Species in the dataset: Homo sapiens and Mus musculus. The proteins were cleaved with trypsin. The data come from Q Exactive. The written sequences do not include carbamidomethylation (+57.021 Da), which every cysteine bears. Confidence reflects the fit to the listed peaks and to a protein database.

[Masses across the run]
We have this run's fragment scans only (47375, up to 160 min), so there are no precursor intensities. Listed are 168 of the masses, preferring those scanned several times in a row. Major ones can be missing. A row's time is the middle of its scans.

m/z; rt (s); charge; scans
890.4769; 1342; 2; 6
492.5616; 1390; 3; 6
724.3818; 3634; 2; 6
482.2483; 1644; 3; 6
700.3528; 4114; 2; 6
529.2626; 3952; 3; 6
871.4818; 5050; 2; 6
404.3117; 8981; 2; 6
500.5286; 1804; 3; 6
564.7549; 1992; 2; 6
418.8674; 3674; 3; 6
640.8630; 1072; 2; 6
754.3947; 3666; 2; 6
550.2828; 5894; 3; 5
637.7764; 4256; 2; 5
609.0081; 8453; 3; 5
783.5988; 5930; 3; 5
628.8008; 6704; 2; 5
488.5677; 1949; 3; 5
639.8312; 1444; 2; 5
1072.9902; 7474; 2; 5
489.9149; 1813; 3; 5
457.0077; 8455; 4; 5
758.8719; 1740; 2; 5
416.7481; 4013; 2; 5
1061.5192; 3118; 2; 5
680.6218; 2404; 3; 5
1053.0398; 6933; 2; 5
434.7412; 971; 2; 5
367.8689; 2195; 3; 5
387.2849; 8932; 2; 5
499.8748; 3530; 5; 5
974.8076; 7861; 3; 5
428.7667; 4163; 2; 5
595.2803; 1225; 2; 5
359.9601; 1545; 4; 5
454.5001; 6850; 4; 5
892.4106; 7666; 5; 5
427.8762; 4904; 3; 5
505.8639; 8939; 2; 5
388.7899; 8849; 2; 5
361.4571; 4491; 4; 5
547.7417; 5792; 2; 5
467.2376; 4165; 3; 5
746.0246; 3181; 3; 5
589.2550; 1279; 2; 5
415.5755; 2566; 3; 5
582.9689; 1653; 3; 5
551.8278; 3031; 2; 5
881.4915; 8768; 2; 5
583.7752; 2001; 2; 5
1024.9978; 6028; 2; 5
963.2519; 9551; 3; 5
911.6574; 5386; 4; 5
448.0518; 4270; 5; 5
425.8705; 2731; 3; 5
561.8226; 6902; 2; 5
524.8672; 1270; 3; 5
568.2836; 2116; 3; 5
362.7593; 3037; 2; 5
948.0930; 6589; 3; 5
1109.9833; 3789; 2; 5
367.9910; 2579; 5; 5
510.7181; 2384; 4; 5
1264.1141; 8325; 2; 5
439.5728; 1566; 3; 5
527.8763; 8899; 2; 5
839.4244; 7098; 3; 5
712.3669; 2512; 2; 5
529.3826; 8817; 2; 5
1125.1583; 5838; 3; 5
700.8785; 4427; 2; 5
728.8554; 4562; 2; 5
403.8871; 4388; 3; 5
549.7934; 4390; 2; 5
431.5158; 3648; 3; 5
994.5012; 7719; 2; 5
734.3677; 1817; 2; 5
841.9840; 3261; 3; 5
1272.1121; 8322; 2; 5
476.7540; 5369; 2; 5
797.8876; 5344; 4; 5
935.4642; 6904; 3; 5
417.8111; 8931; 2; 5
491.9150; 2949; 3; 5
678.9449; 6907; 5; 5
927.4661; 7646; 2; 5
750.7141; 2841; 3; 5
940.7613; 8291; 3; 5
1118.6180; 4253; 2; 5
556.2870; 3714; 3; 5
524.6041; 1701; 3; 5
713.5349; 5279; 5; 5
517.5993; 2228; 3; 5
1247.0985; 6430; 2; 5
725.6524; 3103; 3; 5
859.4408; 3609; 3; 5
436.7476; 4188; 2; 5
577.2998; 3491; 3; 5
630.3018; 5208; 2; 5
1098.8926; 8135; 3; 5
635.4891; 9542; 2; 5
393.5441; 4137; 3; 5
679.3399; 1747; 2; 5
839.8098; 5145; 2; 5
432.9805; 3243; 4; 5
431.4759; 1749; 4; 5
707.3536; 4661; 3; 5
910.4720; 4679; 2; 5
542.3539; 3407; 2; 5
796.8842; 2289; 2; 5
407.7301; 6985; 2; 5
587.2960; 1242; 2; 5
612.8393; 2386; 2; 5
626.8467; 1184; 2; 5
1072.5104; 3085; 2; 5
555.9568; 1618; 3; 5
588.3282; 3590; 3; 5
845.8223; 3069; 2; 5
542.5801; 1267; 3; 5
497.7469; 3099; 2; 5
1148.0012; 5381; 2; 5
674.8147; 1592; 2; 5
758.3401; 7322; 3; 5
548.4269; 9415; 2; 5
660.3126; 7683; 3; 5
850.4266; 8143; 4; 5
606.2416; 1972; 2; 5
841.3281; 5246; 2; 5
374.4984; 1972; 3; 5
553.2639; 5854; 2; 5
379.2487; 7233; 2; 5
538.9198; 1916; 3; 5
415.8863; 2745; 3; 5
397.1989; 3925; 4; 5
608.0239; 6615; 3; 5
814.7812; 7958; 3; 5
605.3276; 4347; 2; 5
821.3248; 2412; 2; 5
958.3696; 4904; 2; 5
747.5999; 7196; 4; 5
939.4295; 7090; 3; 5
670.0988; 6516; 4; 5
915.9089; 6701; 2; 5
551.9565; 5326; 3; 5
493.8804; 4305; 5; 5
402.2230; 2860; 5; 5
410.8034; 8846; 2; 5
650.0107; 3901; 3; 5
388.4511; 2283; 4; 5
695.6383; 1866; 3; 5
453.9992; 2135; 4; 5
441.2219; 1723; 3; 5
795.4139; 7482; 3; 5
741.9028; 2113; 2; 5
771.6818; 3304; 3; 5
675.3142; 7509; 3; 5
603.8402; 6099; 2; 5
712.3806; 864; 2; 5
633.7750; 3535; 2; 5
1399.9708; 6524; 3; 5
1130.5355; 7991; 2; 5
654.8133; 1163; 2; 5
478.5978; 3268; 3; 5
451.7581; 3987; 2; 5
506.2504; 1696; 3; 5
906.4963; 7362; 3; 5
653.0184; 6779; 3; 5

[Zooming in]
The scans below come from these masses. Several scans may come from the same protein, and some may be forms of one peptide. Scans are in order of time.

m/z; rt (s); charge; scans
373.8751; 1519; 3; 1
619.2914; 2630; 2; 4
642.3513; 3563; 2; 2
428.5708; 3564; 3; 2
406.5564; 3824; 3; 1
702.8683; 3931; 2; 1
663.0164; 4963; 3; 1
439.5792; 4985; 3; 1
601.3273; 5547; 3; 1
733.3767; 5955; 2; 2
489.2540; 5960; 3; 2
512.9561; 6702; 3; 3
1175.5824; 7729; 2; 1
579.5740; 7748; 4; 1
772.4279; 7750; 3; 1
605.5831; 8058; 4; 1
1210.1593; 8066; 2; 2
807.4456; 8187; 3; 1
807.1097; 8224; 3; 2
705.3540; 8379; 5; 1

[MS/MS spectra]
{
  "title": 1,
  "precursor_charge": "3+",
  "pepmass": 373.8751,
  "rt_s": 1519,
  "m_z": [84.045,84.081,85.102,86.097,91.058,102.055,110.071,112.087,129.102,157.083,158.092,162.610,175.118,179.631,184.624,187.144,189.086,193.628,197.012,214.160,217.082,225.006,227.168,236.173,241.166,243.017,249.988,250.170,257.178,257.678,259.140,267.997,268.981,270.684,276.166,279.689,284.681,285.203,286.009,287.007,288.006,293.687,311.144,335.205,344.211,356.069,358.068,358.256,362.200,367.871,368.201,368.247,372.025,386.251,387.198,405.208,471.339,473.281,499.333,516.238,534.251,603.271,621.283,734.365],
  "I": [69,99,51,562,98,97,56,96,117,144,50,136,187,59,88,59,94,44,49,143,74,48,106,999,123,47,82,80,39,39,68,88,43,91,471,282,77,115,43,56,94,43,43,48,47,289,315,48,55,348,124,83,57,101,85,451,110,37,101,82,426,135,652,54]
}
Top candidate: RKTLSEETR (secure, 99%)
From: ATPase family AAA domain-containing protein 3A (ATAD3A, Q9NVI7, Homo sapiens) (or a close relative)
Fragment annotation: 84.045 [immonium E-18], 84.081 [immonium K-17], 86.097 [immonium L/I], 102.055 [immonium E], 112.087 [immonium R-17], 158.092 [y1-17], 175.118 [y1], 184.624 [b3-18^2], 189.086 [int(SE-28)], 193.628 [b3^2], 217.082 [int(SE)], 241.166 [b4-18^2], 250.170 [b4^2], 259.140 [y2-17], 276.166 [y2], 284.681 [b5-18^2], 285.203 [b2], 293.687 [b5^2], 311.144 [y5^2], 358.256 [a3], 367.871 [parent-18^3], 368.201 [parent-17^3], 386.251 [b3], 387.198 [y3-18], 405.208 [y3], 471.339 [a4], 499.333 [b4], 516.238 [y4-18], 534.251 [y4], 603.271 [y5-18], 621.283 [y5], 734.365 [y6]

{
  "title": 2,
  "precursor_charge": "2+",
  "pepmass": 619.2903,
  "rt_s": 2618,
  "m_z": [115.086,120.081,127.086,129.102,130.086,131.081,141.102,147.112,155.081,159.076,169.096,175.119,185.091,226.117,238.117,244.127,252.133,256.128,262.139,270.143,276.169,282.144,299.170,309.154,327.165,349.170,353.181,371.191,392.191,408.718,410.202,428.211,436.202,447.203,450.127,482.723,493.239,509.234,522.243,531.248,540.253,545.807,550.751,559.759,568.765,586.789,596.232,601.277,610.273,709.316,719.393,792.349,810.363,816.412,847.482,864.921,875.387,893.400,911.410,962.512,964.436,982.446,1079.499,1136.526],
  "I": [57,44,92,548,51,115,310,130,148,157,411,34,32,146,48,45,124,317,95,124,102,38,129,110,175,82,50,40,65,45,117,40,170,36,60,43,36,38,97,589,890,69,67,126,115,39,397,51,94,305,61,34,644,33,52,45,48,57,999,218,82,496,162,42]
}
Top candidate: TGPATTICSSDK (secure, 99%)
From: Keratin-associated protein 3-2 (KRTAP3-2, Q9BYR7, Homo sapiens) (or a close relative), a common contaminant
Fragment annotation: 127.086 [int(GP-28)], 129.102 [y1-18], 130.086 [y1-17], 131.081 [a2], 141.102 [int(PA-28)], 147.112 [y1], 155.081 [int(GP)], 159.076 [b2], 169.096 [int(PA)], 226.117 [int(GPA)], 238.117 [b3-18], 244.127 [y2-18], 252.133 [int(PAT-18)], 256.128 [b3], 262.139 [y2], 270.143 [int(PAT)], 299.170 [a4], 309.154 [b4-18], 327.165 [b4], 349.170 [y3], 371.191 [int(PATT)], 410.202 [b5-18], 428.211 [b5], 436.202 [y4], 447.203 [y8-18^2], 450.127 [int(CSSD)], 482.723 [y9-18^2], 531.248 [y10-18^2], 540.253 [y10^2], 559.759 [y11-18^2], 568.765 [y11^2], 596.232 [y5], 709.316 [y6], 792.349 [y7-18], 810.363 [y7], 893.400 [y8-18], 911.410 [y8], 964.436 [y9-18], 982.446 [y9], 1079.499 [y10], 1136.526 [y11]

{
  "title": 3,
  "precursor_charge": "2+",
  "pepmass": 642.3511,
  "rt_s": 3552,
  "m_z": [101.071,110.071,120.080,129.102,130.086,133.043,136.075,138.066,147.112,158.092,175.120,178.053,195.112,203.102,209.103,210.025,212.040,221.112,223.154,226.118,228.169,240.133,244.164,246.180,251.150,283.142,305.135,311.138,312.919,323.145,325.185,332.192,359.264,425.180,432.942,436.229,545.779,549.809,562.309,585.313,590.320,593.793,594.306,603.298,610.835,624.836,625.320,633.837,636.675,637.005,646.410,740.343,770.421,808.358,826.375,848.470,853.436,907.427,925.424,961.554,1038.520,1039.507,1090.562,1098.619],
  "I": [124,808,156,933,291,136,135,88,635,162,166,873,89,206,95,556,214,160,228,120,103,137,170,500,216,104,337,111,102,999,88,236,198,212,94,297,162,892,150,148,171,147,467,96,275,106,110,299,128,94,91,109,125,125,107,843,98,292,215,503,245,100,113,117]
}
Top candidate: NAHISDTSVIVK (secure, 99%)
Fragment annotation: 110.071 [immonium H], 129.102 [y1-18], 130.086 [y1-17], 147.112 [y1], 158.092 [a2], 209.103 [int(AH)], 223.154 [int(HI-28)], 228.169 [y2-18], 246.180 [y2], 251.150 [int(HI)], 305.135 [b3-18], 311.138 [b6-17^2], 323.145 [b3], 359.264 [y3], 436.229 [b4], 549.809 [y10^2], 633.837 [parent-17^2], 646.410 [y6], 808.358 [b8-18], 826.375 [b8], 848.470 [y8], 907.427 [b9-18], 961.554 [y9], 1038.520 [b10], 1098.619 [y10]

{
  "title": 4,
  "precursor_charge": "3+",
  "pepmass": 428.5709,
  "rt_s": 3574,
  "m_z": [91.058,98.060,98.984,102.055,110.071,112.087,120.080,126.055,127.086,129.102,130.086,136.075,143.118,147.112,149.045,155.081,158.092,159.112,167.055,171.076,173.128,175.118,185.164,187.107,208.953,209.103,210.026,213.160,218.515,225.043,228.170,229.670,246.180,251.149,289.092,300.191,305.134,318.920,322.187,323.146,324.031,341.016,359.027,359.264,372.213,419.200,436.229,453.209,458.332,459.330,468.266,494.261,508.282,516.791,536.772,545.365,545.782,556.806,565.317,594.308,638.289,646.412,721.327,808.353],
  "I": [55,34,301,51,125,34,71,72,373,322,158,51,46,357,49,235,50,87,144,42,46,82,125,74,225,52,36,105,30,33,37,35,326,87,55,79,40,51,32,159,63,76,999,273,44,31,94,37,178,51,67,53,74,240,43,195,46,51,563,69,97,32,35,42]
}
The same neutral mass as scan 3, at another charge and at about the same time. The peaks in common include scan 3's b3, b4, y1, y2, y3 and y6.
Top candidate: NAHISDTSVIVK (secure, 99%)
Fragment annotation: 110.071 [immonium H], 129.102 [y1-18], 130.086 [y1-17], 147.112 [y1], 158.092 [a2], 228.170 [y2-18], 229.670 [y4^2], 246.180 [y2], 300.191 [int(SVI)], 305.134 [b3-18], 322.187 [int(AHI)], 323.146 [b3], 359.264 [y3], 419.200 [b4-17], 436.229 [b4], 453.209 [int(HISD)], 458.332 [y4], 545.365 [y5], 638.289 [b6], 646.412 [y6], 721.327 [b7-18], 808.353 [b8-18]

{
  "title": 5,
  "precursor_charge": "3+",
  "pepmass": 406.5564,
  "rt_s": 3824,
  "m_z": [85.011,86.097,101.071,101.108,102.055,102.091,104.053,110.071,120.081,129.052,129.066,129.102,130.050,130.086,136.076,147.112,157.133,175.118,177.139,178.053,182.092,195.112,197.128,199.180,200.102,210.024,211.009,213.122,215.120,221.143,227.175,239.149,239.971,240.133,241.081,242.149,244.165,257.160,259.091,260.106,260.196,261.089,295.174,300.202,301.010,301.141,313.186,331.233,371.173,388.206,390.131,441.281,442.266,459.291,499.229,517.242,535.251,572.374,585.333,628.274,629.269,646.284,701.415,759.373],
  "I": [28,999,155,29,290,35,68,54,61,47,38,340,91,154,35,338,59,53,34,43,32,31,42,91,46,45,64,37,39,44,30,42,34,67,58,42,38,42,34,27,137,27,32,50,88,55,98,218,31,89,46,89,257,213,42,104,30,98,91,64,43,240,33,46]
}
Top candidate: KQMEELQALK (secure, 99%)
From: Small kinetochore-associated protein (KNSTRN, Q9Y448, Homo sapiens)
Fragment annotation: 86.097 [immonium L/I], 101.071 [immonium Q], 101.108 [a1], 102.055 [immonium E], 104.053 [immonium M], 120.081 [b2-18^2], 129.102 [y1-18], 130.086 [y1-17], 147.112 [y1], 200.102 [int(QA)], 239.149 [b2-18], 240.133 [b2-17], 241.081 [int(EE-18)], 242.149 [int(LQ)], 257.160 [b2], 259.091 [int(EE)], 260.106 [int(QM)], 260.196 [y2], 261.089 [int(ME)], 313.186 [int(LQA)], 331.233 [y3], 371.173 [b3-17], 390.131 [int(MEE)], 441.281 [y4-18], 442.266 [y4-17], 459.291 [y4], 499.229 [b4-18], 517.242 [b4], 572.374 [y5], 628.274 [b5-18], 646.284 [b5], 701.415 [y6], 759.373 [b6]

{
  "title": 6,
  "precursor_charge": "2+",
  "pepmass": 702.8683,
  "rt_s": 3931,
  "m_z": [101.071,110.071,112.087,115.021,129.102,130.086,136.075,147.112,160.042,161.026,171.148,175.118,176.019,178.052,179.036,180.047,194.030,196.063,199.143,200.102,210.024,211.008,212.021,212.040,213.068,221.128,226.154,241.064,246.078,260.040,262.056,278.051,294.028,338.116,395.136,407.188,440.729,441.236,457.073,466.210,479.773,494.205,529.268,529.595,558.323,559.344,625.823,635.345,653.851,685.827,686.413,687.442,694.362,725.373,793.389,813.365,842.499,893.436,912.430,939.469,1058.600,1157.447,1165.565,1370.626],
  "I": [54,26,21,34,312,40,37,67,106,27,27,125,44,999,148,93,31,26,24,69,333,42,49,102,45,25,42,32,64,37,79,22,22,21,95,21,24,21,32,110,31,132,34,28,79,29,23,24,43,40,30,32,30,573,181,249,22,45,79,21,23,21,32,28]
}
Top candidate: not identified

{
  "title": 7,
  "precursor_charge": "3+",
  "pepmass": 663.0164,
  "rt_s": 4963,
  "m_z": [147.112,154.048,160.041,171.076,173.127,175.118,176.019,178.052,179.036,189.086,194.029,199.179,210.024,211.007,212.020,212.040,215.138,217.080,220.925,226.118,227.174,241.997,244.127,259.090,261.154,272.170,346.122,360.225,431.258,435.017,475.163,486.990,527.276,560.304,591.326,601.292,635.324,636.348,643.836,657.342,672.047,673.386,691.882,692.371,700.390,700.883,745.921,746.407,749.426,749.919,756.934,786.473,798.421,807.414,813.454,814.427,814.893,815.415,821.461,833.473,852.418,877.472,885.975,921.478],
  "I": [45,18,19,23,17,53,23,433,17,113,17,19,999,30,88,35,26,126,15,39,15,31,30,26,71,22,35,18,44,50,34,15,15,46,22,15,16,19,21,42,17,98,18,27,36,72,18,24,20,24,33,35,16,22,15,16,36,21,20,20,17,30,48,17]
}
Top candidate: SEEELKDKNQLLEAVNK (secure, 99%)
From: Small kinetochore-associated protein (KNSTRN, Q9Y448, Homo sapiens)
Fragment annotation: 147.112 [y1], 189.086 [a2], 217.080 [b2], 244.127 [y2-17], 261.154 [y2], 346.122 [b3], 360.225 [y3], 431.258 [y4], 475.163 [b4], 560.304 [y5], 601.292 [b10^2], 636.348 [y11^2], 657.342 [parent-17^3], 673.386 [y6], 691.882 [y12-17^2], 700.390 [y12^2], 756.934 [y13^2], 786.473 [y7], 821.461 [y14^2], 877.472 [y15-17^2], 885.975 [y15^2]

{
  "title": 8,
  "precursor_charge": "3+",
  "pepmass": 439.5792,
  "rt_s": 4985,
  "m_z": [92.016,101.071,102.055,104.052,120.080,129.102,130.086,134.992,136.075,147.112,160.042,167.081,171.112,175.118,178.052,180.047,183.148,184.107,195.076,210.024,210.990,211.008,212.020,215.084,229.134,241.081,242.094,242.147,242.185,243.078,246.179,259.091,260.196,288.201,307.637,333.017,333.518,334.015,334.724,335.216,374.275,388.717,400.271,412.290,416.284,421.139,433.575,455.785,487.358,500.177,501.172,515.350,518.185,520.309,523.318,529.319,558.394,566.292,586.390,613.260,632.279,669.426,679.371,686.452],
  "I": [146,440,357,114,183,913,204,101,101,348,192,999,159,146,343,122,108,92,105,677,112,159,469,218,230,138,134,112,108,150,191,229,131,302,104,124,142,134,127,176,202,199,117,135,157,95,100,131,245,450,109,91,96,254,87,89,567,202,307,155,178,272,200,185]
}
Top candidate: QMEELQALKVK (secure, 99%)
From: Small kinetochore-associated protein (KNSTRN, Q9Y448, Homo sapiens)
Fragment annotation: 101.071 [a1], 102.055 [immonium E], 104.052 [immonium M], 129.102 [y1-18], 130.086 [y1-17], 147.112 [y1], 242.094 [b2-18], 243.078 [b2-17], 246.179 [y2], 335.216 [y6-17^2], 374.275 [y3], 400.271 [y7^2], 412.290 [int(ALKV)], 433.575 [parent-18^3], 455.785 [y8-18^2], 487.358 [y4], 500.177 [b4-18], 518.185 [b4], 520.309 [y9-18^2], 529.319 [y9^2], 558.394 [y5], 613.260 [b5-18], 669.426 [y6-17], 686.452 [y6]
Probable second peptide in the scan: DMRQTVAVGVIK, 3+, precursor 439.58. Ions: 260.196 [y2], 416.284 [y4], 515.350 [y5], 586.390 [y6], 632.279 [b5]

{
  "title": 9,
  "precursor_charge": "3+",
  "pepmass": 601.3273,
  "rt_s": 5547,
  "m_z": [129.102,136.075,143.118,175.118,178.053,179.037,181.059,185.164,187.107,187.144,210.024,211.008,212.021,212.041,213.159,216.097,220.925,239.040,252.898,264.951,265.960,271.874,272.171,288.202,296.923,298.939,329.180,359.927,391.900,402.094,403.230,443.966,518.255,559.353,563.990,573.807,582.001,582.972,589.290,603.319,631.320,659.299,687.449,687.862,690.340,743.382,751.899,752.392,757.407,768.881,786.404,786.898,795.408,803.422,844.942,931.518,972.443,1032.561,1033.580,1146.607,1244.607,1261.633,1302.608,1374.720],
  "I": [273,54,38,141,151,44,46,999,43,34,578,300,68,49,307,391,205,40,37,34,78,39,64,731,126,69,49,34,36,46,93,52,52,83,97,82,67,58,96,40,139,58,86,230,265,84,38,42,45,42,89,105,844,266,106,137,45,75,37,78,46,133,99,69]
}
Top candidate: LVSQIDNTKLTADDLR (secure, 99%)
From: Keratin, type I cytoskeletal 39 (KRT39, Q6A163, Homo sapiens) (or a close relative), a common contaminant
Fragment annotation: 175.118 [y1], 185.164 [a2], 187.107 [int(VS)], 213.159 [b2], 216.097 [int(SQ)], 288.202 [y2], 329.180 [int(SQI)], 403.230 [y3], 518.255 [y4], 573.807 [y10^2], 589.290 [y5], 631.320 [y11^2], 687.862 [y12^2], 690.340 [y6], 743.382 [y13-17^2], 752.392 [b7-18], 786.404 [y7-17], 786.898 [y14-17^2], 795.408 [y14^2], 803.422 [y7], 844.942 [y15^2], 931.518 [y8], 1032.561 [y9], 1146.607 [y10], 1244.607 [y11-17], 1261.633 [y11], 1374.720 [y12]

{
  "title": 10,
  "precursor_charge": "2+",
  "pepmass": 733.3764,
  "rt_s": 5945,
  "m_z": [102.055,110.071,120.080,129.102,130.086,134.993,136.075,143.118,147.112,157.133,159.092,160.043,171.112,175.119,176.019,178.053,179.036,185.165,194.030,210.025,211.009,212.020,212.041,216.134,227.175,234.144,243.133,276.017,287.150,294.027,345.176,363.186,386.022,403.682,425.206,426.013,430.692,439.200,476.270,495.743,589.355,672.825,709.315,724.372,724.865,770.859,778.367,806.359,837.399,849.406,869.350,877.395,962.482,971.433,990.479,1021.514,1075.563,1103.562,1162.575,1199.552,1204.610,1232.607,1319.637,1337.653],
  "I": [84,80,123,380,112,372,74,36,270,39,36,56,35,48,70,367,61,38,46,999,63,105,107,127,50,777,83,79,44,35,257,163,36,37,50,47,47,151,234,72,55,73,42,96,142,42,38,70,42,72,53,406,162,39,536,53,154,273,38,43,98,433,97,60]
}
Top candidate: FRDNCLAILESK (secure, 99%)
From: Small kinetochore-associated protein (KNSTRN, Q9Y448, Homo sapiens)
Fragment annotation: 102.055 [immonium E], 120.080 [immonium F], 129.102 [y1-18], 130.086 [y1-17], 147.112 [y1], 216.134 [y2-18], 227.175 [int(IL)], 234.144 [y2], 243.133 [int(LE)], 287.150 [b2-17], 345.176 [y3-18], 363.186 [y3], 403.682 [b6^2], 430.692 [b7-17^2], 439.200 [b7^2], 476.270 [y4], 495.743 [b8^2], 589.355 [y5], 724.372 [parent-18^2], 724.865 [parent-17^2], 778.367 [a6], 806.359 [b6], 849.406 [a7], 877.395 [b7], 962.482 [a8], 990.479 [b8], 1075.563 [a9], 1103.562 [b9], 1162.575 [y10], 1204.610 [a10], 1232.607 [b10], 1319.637 [b11]

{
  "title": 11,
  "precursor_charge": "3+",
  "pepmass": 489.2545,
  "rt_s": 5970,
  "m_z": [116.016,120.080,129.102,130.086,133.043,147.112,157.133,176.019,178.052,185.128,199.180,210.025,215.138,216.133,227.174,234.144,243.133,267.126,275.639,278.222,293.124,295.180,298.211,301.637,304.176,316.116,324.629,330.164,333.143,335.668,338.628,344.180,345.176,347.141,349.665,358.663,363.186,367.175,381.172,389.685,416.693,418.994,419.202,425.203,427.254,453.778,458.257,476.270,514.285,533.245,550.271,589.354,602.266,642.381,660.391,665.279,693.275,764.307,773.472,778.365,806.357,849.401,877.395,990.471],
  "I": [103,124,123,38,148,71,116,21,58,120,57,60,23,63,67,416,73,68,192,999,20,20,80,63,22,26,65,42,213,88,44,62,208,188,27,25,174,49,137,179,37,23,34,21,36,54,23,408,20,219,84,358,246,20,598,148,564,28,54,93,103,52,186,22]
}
Same neutral mass as scan 10, at another charge and at about the same time. The peaks in common include scan 10's b6, b7, b8, y1, y2, y3, y4 and y5.
Top candidate: FRDNCLAILESK (secure, 99%)
From: Small kinetochore-associated protein (KNSTRN, Q9Y448, Homo sapiens)
Fragment annotation: 120.080 [immonium F], 129.102 [y1-18], 130.086 [y1-17], 133.043 [immonium C(cam)], 147.112 [y1], 157.133 [int(LA-28)], 185.128 [int(LA)], 199.180 [int(IL-28)], 215.138 [int(LE-28)], 216.133 [y2-18], 227.174 [int(IL)], 234.144 [y2], 243.133 [int(LE)], 267.126 [b4^2], 295.180 [y5^2], 298.211 [int(LAI)], 304.176 [b2], 330.164 [int(LES)], 338.628 [b5-17^2], 345.176 [y3-18], 347.141 [b5^2], 363.186 [y3], 419.202 [b3], 427.254 [int(AILE)], 458.257 [y4-18], 476.270 [y4], 533.245 [b4], 589.354 [y5], 642.381 [y6-18], 660.391 [y6], 665.279 [a5], 693.275 [b5], 773.472 [y7], 778.365 [a6], 806.357 [b6], 849.401 [a7], 877.395 [b7], 990.471 [b8]

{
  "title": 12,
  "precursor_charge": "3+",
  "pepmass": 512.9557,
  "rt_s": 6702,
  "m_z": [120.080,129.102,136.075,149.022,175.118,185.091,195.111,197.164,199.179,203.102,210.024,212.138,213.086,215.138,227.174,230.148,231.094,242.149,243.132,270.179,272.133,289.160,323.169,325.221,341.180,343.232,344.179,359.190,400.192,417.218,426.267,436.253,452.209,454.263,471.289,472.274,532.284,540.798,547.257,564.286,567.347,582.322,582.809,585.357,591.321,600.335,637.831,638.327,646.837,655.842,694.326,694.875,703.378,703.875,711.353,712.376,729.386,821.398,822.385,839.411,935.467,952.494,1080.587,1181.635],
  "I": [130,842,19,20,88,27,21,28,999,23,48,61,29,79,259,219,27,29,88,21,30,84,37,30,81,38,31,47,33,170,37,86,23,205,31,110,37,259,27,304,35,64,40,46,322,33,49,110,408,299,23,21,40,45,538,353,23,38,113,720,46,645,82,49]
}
Top candidate: LLETKLQFFQNR (secure, 99%)
Fragment annotation: 120.080 [immonium F], 175.118 [y1], 199.179 [a2], 203.102 [int(ET-28)], 212.138 [int(TK-18)], 213.086 [int(ET-18)], 215.138 [int(LE-28)], 227.174 [b2], 230.148 [int(TK)], 231.094 [int(ET)], 242.149 [int(LQ)], 243.132 [int(LE)], 272.133 [y2-17], 289.160 [y2], 325.221 [int(TKL-18)], 341.180 [int(ETK-18)], 343.232 [int(TKL)], 344.179 [int(LET)], 359.190 [int(ETK)], 400.192 [y3-17], 417.218 [y3], 471.289 [int(TKLQ)], 472.274 [int(LETK)], 532.284 [y8-17^2], 540.798 [y8^2], 547.257 [y4-17], 564.286 [y4], 567.347 [b5-18], 582.322 [y9-18^2], 582.809 [y9-17^2], 585.357 [b5], 591.321 [y9^2], 646.837 [y10-18^2], 655.842 [y10^2], 694.326 [y5-17], 703.378 [y11-18^2], 703.875 [y11-17^2], 711.353 [y5], 822.385 [y6-17], 839.411 [y6], 935.467 [y7-17], 952.494 [y7], 1080.587 [y8], 1181.635 [y9]

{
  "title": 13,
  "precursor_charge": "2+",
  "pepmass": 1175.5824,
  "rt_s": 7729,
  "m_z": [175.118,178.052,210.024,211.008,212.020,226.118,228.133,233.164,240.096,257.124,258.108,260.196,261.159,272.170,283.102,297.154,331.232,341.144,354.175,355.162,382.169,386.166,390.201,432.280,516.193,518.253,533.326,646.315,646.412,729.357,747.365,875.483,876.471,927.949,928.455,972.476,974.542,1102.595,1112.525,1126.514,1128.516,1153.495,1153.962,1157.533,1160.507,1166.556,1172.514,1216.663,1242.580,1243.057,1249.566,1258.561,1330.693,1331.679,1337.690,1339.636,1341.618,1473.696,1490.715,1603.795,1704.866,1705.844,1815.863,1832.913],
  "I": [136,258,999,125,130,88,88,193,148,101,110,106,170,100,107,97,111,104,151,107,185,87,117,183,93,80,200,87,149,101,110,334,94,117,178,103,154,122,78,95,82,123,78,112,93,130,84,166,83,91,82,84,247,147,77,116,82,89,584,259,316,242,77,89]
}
Top candidate: FLEQQTLCNNQVNDLTTALK (probable, 90%)
From: Small kinetochore-associated protein (KNSTRN, Q9Y448, Homo sapiens)
Fragment annotation: 228.133 [int(QV)], 233.164 [a2], 240.096 [int(EQ-18)], 257.124 [int(QQ)], 258.108 [int(EQ)], 260.196 [y2], 261.159 [b2], 331.232 [y3], 386.166 [int(EQQ)], 390.201 [b3], 432.280 [y4], 518.253 [b4], 533.326 [y5], 646.315 [b5], 646.412 [y6], 729.357 [b6-18], 747.365 [b6], 875.483 [y8], 972.476 [y17-17^2], 974.542 [y9], 1102.595 [y10], 1216.663 [y11], 1330.693 [y12], 1473.696 [y13-17], 1490.715 [y13], 1603.795 [y14], 1704.866 [y15], 1815.863 [y16-17], 1832.913 [y16]

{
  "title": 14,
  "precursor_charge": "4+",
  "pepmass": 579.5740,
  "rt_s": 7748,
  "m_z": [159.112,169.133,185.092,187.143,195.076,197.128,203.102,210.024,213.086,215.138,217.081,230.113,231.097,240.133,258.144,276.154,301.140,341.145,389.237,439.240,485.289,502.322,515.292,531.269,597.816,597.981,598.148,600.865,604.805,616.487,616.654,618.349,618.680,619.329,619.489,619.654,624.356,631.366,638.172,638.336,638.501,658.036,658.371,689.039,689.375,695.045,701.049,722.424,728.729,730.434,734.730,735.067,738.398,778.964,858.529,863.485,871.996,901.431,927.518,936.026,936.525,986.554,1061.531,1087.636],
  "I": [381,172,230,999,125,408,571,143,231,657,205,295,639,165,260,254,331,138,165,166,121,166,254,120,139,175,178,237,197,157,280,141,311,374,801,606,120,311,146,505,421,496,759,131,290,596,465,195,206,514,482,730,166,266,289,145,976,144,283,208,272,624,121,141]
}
Top candidate: LTETQGELKDLTQKVELLEK (secure, 99%)
From: Small kinetochore-associated protein (KNSTRN, Q9Y448, Homo sapiens)
Fragment annotation: 187.143 [a2], 197.128 [b2-18], 203.102 [int(TE-28)], 213.086 [int(TE-18)], 215.138 [b2], 230.113 [int(TQ)], 231.097 [int(TE)], 258.144 [y2-18], 276.154 [y2], 389.237 [y3], 502.322 [y4], 600.865 [y10^2], 624.356 [y16^3], 631.366 [y5], 658.036 [y17^3], 658.371 [y11^2], 701.049 [y18^3], 722.424 [y12^2], 730.434 [y6], 734.730 [y19^3], 735.067 [y19^3 iso1], 778.964 [y13^2], 858.529 [y7], 863.485 [y15-17^2], 871.996 [y15^2], 927.518 [y16-17^2], 936.026 [y16^2], 936.525 [y16^2 iso1], 986.554 [y17^2], 1087.636 [y9]

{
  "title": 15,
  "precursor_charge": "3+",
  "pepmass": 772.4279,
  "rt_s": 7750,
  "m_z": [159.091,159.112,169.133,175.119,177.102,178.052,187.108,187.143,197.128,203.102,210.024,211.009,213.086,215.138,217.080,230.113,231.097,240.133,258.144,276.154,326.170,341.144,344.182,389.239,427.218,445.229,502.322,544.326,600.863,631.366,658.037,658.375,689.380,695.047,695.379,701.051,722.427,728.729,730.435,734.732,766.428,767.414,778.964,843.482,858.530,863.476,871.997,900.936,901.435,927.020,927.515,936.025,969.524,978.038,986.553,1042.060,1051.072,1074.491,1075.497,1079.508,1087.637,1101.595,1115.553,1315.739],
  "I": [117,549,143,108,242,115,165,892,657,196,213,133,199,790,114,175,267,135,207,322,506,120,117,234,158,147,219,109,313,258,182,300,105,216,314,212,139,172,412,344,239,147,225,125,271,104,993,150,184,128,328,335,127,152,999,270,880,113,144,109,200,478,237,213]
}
Same neutral mass as scan 14, in a different charge state and at about the same time. Recurring here: scan 14's y12^2, y13^2, y15^2, y16^2, y17^2, y17^3, y18^3 and y19^3.
Top candidate: LTETQGELKDLTQKVELLEK (secure, 99%)
From: Small kinetochore-associated protein (KNSTRN, Q9Y448, Homo sapiens)
Fragment annotation: 187.143 [a2], 197.128 [b2-18], 203.102 [int(TE-28)], 213.086 [int(TE-18)], 215.138 [b2], 230.113 [int(TQ)], 231.097 [int(TE)], 258.144 [y2-18], 276.154 [y2], 326.170 [b3-18], 344.182 [b3], 389.239 [y3], 427.218 [b4-18], 445.229 [b4], 502.322 [y4], 544.326 [y9^2], 600.863 [y10^2], 631.366 [y5], 658.037 [y17^3], 658.375 [y11^2], 701.051 [y18^3], 722.427 [y12^2], 730.435 [y6], 734.732 [y19^3], 766.428 [parent-18^3], 778.964 [y13^2], 843.482 [y14^2], 858.530 [y7], 863.476 [y15-17^2], 871.997 [y15^2], 927.020 [y16-18^2], 927.515 [y16-17^2], 936.025 [y16^2], 978.038 [y17-17^2], 986.553 [y17^2], 1042.060 [y18-18^2], 1051.072 [y18^2], 1087.637 [y9], 1101.595 [y19^2], 1115.553 [b10], 1315.739 [y11]

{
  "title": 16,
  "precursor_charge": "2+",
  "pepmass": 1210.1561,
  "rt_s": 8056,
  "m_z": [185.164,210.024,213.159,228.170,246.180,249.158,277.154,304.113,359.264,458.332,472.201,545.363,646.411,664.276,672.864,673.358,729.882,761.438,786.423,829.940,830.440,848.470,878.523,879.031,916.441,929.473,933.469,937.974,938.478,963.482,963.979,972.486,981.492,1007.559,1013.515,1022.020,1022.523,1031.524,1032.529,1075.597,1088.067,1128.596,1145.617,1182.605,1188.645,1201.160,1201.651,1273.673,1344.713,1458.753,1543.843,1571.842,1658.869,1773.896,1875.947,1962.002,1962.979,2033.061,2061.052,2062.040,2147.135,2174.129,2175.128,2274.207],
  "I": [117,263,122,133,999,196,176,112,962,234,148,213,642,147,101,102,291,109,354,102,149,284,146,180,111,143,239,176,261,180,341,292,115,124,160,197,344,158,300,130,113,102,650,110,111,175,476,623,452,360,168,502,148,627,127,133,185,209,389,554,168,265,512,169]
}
Top candidate: LYQ[Deamidated]EEIRVLQANISDTSVIVK (secure, 99%)
Fragment annotation: 185.164 [int(VL-28)], 213.159 [int(VL)], 228.170 [y2-18], 246.180 [y2], 249.158 [a2], 277.154 [b2], 304.113 [int(SDT)], 359.264 [y3], 458.332 [y4], 545.363 [y5], 646.411 [y6], 664.276 [b5], 672.864 [b11^2], 729.882 [b12^2], 761.438 [y7], 786.423 [b13^2], 829.940 [b14^2], 830.440 [b14^2 iso1], 848.470 [y8], 878.523 [y16^2], 879.031 [y16^2 iso1], 916.441 [b7-17], 933.469 [b7], 937.974 [b16^2], 938.478 [b16^2 iso1], 972.486 [b17-18^2], 981.492 [b17^2], 1007.559 [y18^2], 1022.020 [b18-18^2], 1022.523 [b18-18^2 iso1], 1032.529 [b8], 1075.597 [y10], 1128.596 [b9-17], 1145.617 [b9], 1201.160 [parent-18^2], 1201.651 [parent-17^2], 1273.673 [b10], 1344.713 [b11], 1458.753 [b12], 1543.843 [a13], 1571.842 [b13], 1658.869 [b14], 1773.896 [b15], 2033.061 [a18], 2061.052 [b18], 2062.040 [b18 iso1], 2174.129 [b19], 2175.128 [b19 iso1]

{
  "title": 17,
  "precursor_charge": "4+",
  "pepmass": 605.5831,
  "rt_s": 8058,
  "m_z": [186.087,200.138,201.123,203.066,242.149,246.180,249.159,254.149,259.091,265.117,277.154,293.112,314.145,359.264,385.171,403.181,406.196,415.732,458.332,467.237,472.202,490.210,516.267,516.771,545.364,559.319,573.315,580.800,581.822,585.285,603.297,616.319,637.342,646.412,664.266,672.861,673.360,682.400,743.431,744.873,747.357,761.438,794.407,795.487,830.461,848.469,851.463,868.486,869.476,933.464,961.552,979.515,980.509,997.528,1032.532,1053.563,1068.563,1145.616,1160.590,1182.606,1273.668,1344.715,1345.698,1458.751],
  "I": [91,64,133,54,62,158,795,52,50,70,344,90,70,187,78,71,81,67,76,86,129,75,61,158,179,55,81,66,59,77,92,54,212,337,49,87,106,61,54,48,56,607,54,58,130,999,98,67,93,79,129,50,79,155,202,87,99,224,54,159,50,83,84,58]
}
The same neutral mass as scan 16, at another charge and at about the same time. Shared peaks include that scan's b12, y2, y3, y4, y5, y6, y7 and y8.
Top candidate: LYQ[Deamidated]EEIRVLQANISDTSVIVK (secure, 98%)
Fragment annotation: 186.087 [int(AN)], 201.123 [int(IS)], 203.066 [int(SD)], 242.149 [int(LQ)], 246.180 [y2], 249.159 [a2], 259.091 [int(Q[Deamidated]E)], 265.117 [int(YQ[Deamidated]-28)], 277.154 [b2], 293.112 [int(YQ[Deamidated])], 314.145 [int(QAN)], 359.264 [y3], 403.181 [int(DTSV)], 406.196 [b3], 415.732 [y8-18^2], 458.332 [y4], 467.237 [b7^2], 516.771 [b8^2], 545.364 [y5], 573.315 [b9^2], 637.342 [b10^2], 646.412 [y6], 672.861 [b11^2], 673.360 [b11^2 iso1], 743.431 [y7-18], 761.438 [y7], 830.461 [y8-18], 848.469 [y8], 933.464 [b7], 961.552 [y9], 1032.532 [b8], 1145.616 [b9], 1273.668 [b10], 1344.715 [b11], 1458.751 [b12]

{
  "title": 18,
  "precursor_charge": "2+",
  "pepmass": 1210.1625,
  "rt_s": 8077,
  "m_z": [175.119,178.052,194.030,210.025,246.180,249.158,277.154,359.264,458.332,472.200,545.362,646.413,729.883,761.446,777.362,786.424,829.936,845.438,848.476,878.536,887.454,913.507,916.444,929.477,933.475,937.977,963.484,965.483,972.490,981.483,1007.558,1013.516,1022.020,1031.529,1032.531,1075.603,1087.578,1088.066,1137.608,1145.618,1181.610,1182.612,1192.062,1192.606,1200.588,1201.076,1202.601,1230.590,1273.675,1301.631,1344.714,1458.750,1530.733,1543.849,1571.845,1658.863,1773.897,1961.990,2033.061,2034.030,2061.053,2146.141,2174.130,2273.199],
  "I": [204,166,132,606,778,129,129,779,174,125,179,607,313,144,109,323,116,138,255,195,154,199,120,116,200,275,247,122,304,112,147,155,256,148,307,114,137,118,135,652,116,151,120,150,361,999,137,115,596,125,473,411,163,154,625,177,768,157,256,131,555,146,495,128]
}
The same neutral mass as scan 17, in a different charge state and at about the same time. The peaks in common include scan 17's b12, y2, y3, y4, y5, y6, y7 and y8.
Top candidate: LYQ[Deamidated]EEIRVLQANISDTSVIVK (secure, 98%)
Fragment annotation: 246.180 [y2], 249.158 [a2], 277.154 [b2], 359.264 [y3], 458.332 [y4], 545.362 [y5], 646.413 [y6], 729.883 [b12^2], 761.446 [y7], 777.362 [b6], 786.424 [b13^2], 829.936 [b14^2], 848.476 [y8], 887.454 [b15^2], 916.444 [b7-17], 929.477 [b16-17^2], 933.475 [b7], 937.977 [b16^2], 972.490 [b17-18^2], 981.483 [b17^2], 1007.558 [y18^2], 1022.020 [b18-18^2], 1032.531 [b8], 1075.603 [y10], 1087.578 [b19^2], 1145.618 [b9], 1273.675 [b10], 1344.714 [b11], 1458.750 [b12], 1543.849 [a13], 1571.845 [b13], 1658.863 [b14], 1773.897 [b15], 1961.990 [b17], 2033.061 [a18], 2061.053 [b18], 2146.141 [a19], 2174.130 [b19], 2273.199 [b20]

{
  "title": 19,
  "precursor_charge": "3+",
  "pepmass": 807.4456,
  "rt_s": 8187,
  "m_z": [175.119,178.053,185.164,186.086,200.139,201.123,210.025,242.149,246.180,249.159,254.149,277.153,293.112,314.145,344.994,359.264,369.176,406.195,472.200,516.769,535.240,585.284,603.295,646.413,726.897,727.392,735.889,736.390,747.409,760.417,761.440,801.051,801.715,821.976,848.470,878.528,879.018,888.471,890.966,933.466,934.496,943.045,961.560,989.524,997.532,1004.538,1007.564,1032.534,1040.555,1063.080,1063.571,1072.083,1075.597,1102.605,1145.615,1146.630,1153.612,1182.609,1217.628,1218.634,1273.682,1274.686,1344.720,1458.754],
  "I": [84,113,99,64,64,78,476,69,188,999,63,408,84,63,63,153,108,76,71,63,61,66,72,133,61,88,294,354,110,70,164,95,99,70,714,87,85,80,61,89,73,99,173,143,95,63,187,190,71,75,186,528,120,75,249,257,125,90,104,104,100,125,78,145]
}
Top candidate: LYQ[Deamidated]EEIRVLQANISDTSVIVK via the M+1 peak (probable, 90%)
Fragment annotation: 186.086 [int(AN)], 201.123 [int(IS)], 242.149 [int(LQ)], 246.180 [y2], 249.159 [a2], 277.153 [b2], 293.112 [int(YQ[Deamidated])], 314.145 [int(QAN)], 359.264 [y3], 406.195 [b3], 516.769 [b8^2], 535.240 [b4], 646.413 [y6], 761.440 [y7], 821.976 [y15^2], 848.470 [y8], 878.528 [y16^2], 933.466 [b7], 943.045 [y17^2], 961.560 [y9], 1004.538 [a8], 1007.564 [y18^2], 1032.534 [b8], 1063.080 [y19-18^2], 1063.571 [y19-17^2], 1072.083 [y19^2], 1075.597 [y10], 1145.615 [b9], 1146.630 [y11], 1153.612 [y20^2], 1273.682 [b10], 1274.686 [y12], 1344.720 [b11], 1458.754 [b12]

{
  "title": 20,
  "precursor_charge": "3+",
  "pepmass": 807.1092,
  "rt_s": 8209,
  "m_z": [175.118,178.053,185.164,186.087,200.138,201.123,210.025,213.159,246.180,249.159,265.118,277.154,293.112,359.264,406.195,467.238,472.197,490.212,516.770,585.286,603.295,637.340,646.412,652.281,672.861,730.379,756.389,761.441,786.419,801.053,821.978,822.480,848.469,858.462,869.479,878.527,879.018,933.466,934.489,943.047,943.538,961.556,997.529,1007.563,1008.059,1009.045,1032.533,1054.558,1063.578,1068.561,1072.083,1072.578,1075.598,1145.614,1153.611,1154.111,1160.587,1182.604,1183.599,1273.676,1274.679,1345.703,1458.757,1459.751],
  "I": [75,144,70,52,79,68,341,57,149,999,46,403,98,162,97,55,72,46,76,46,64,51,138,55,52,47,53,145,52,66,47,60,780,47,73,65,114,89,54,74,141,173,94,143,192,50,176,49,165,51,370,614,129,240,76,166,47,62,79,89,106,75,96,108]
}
Same neutral mass as scan 17, at another charge, but 3 min later. Shared peaks include that scan's b11^2, b12, y2, y3, y6, y7, y8 and y9.
Top candidate: LYQ[Deamidated]EEIRVLQANISDTSVIVK (secure, 99%)
Fragment annotation: 185.164 [int(VL-28)], 186.087 [int(AN)], 201.123 [int(IS)], 213.159 [int(VL)], 246.180 [y2], 249.159 [a2], 265.118 [int(YQ[Deamidated]-28)], 277.154 [b2], 293.112 [int(YQ[Deamidated])], 359.264 [y3], 406.195 [b3], 467.238 [b7^2], 516.770 [b8^2], 637.340 [b10^2], 646.412 [y6], 672.861 [b11^2], 761.441 [y7], 786.419 [b13^2], 821.978 [y15^2], 822.480 [y15^2 iso1], 848.469 [y8], 878.527 [y16^2], 933.466 [b7], 943.047 [y17^2], 943.538 [y9-18], 961.556 [y9], 1007.563 [y18^2], 1008.059 [y18^2 iso1], 1032.533 [b8], 1063.578 [y19-17^2], 1072.083 [y19^2], 1072.578 [y19^2 iso1], 1075.598 [y10], 1145.614 [b9], 1153.611 [y20^2], 1154.111 [y20^2 iso1], 1273.676 [b10], 1274.679 [y12], 1458.757 [b12], 1459.751 [b12 iso1]

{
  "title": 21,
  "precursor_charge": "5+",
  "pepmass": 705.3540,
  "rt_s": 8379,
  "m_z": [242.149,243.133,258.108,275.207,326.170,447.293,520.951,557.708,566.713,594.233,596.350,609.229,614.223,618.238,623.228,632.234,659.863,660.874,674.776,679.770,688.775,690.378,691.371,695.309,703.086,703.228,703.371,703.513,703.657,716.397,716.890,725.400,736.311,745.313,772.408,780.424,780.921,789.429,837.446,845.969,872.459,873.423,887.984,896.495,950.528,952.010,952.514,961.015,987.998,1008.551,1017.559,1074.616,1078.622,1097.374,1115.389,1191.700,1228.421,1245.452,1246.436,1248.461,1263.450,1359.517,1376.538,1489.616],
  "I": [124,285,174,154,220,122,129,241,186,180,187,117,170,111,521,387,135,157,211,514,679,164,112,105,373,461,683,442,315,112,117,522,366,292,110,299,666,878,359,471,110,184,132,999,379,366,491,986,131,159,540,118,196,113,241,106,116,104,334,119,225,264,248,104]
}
Top candidate: QESTTDHMDSMLLLETLQEELKLFNETAKK (secure, 99%)
From: Small kinetochore-associated protein (KNSTRN, Q9Y448, Homo sapiens)
Fragment annotation: 242.149 [int(LQ)], 243.133 [int(LE)], 258.108 [b2], 275.207 [y2], 447.293 [y4], 557.708 [b10-18^2], 566.713 [b10^2], 596.350 [y10^2], 623.228 [b11-18^2], 632.234 [b11^2], 660.874 [y11^2], 679.770 [b12-18^2], 688.775 [b12^2], 690.378 [y6], 716.397 [y18^3], 716.890 [y12-17^2], 725.400 [y12^2], 736.311 [b13-18^2], 745.313 [b13^2], 780.424 [y13-18^2], 780.921 [y13-17^2], 789.429 [y13^2], 837.446 [y7], 845.969 [y14^2], 887.984 [y15-17^2], 896.495 [y15^2], 950.528 [y8], 952.010 [y16-18^2], 952.514 [y16-18^2 iso1], 961.015 [y16^2], 1008.551 [y17-18^2], 1017.559 [y17^2], 1078.622 [y9], 1115.389 [b10-17], 1191.700 [y10], 1245.452 [b11-18], 1246.436 [b11-17], 1263.450 [b11], 1359.517 [b12-17], 1376.538 [b12], 1489.616 [b13]

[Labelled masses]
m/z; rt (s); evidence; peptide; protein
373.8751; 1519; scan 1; RKTLSEETR; ATAD3A (or a close relative)
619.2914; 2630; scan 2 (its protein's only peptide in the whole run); TGPATTICSSDK; KRTAP3-2 of Homo sapiens (or a close relative), a contaminant (rests on one peptide)
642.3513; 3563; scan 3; NAHISDTSVIVK; -
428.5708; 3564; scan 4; NAHISDTSVIVK; -
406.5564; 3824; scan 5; KQMEELQALK; KNSTRN
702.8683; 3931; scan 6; unknown; -
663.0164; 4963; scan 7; SEEELKDKNQLLEAVNK; KNSTRN
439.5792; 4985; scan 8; QMEELQALKVK; KNSTRN
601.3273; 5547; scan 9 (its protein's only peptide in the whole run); LVSQIDNTKLTADDLR; KRT39 of Homo sapiens (or a close relative), a contaminant (rests on one peptide)
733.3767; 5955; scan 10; FRDNCLAILESK; KNSTRN
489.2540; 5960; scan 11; FRDNCLAILESK; KNSTRN
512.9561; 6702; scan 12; LLETKLQFFQNR; -
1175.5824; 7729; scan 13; FLEQQTLCNNQVNDLTTALK; KNSTRN
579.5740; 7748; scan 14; LTETQGELKDLTQKVELLEK; KNSTRN
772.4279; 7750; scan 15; LTETQGELKDLTQKVELLEK; KNSTRN
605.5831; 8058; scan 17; LYQ[Deamidated]EEIRVLQANISDTSVIVK; -
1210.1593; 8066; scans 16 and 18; LYQ[Deamidated]EEIRVLQANISDTSVIVK; -
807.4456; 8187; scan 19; LYQ[Deamidated]EEIRVLQANISDTSVIVK via the M+1 peak; -
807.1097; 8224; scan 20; LYQ[Deamidated]EEIRVLQANISDTSVIVK; -
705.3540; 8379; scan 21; QESTTDHMDSMLLLETLQEELKLFNETAKK; KNSTRN

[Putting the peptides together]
- Scans 5, 7, 8, 10, 11, 13, 14, 15 and 21: 7 peptides of Small kinetochore-associated protein (KNSTRN, Q9Y448, Homo sapiens). These scans cover residues 171-187, 193-224, 239-279 and 289-308 of its 316 residues.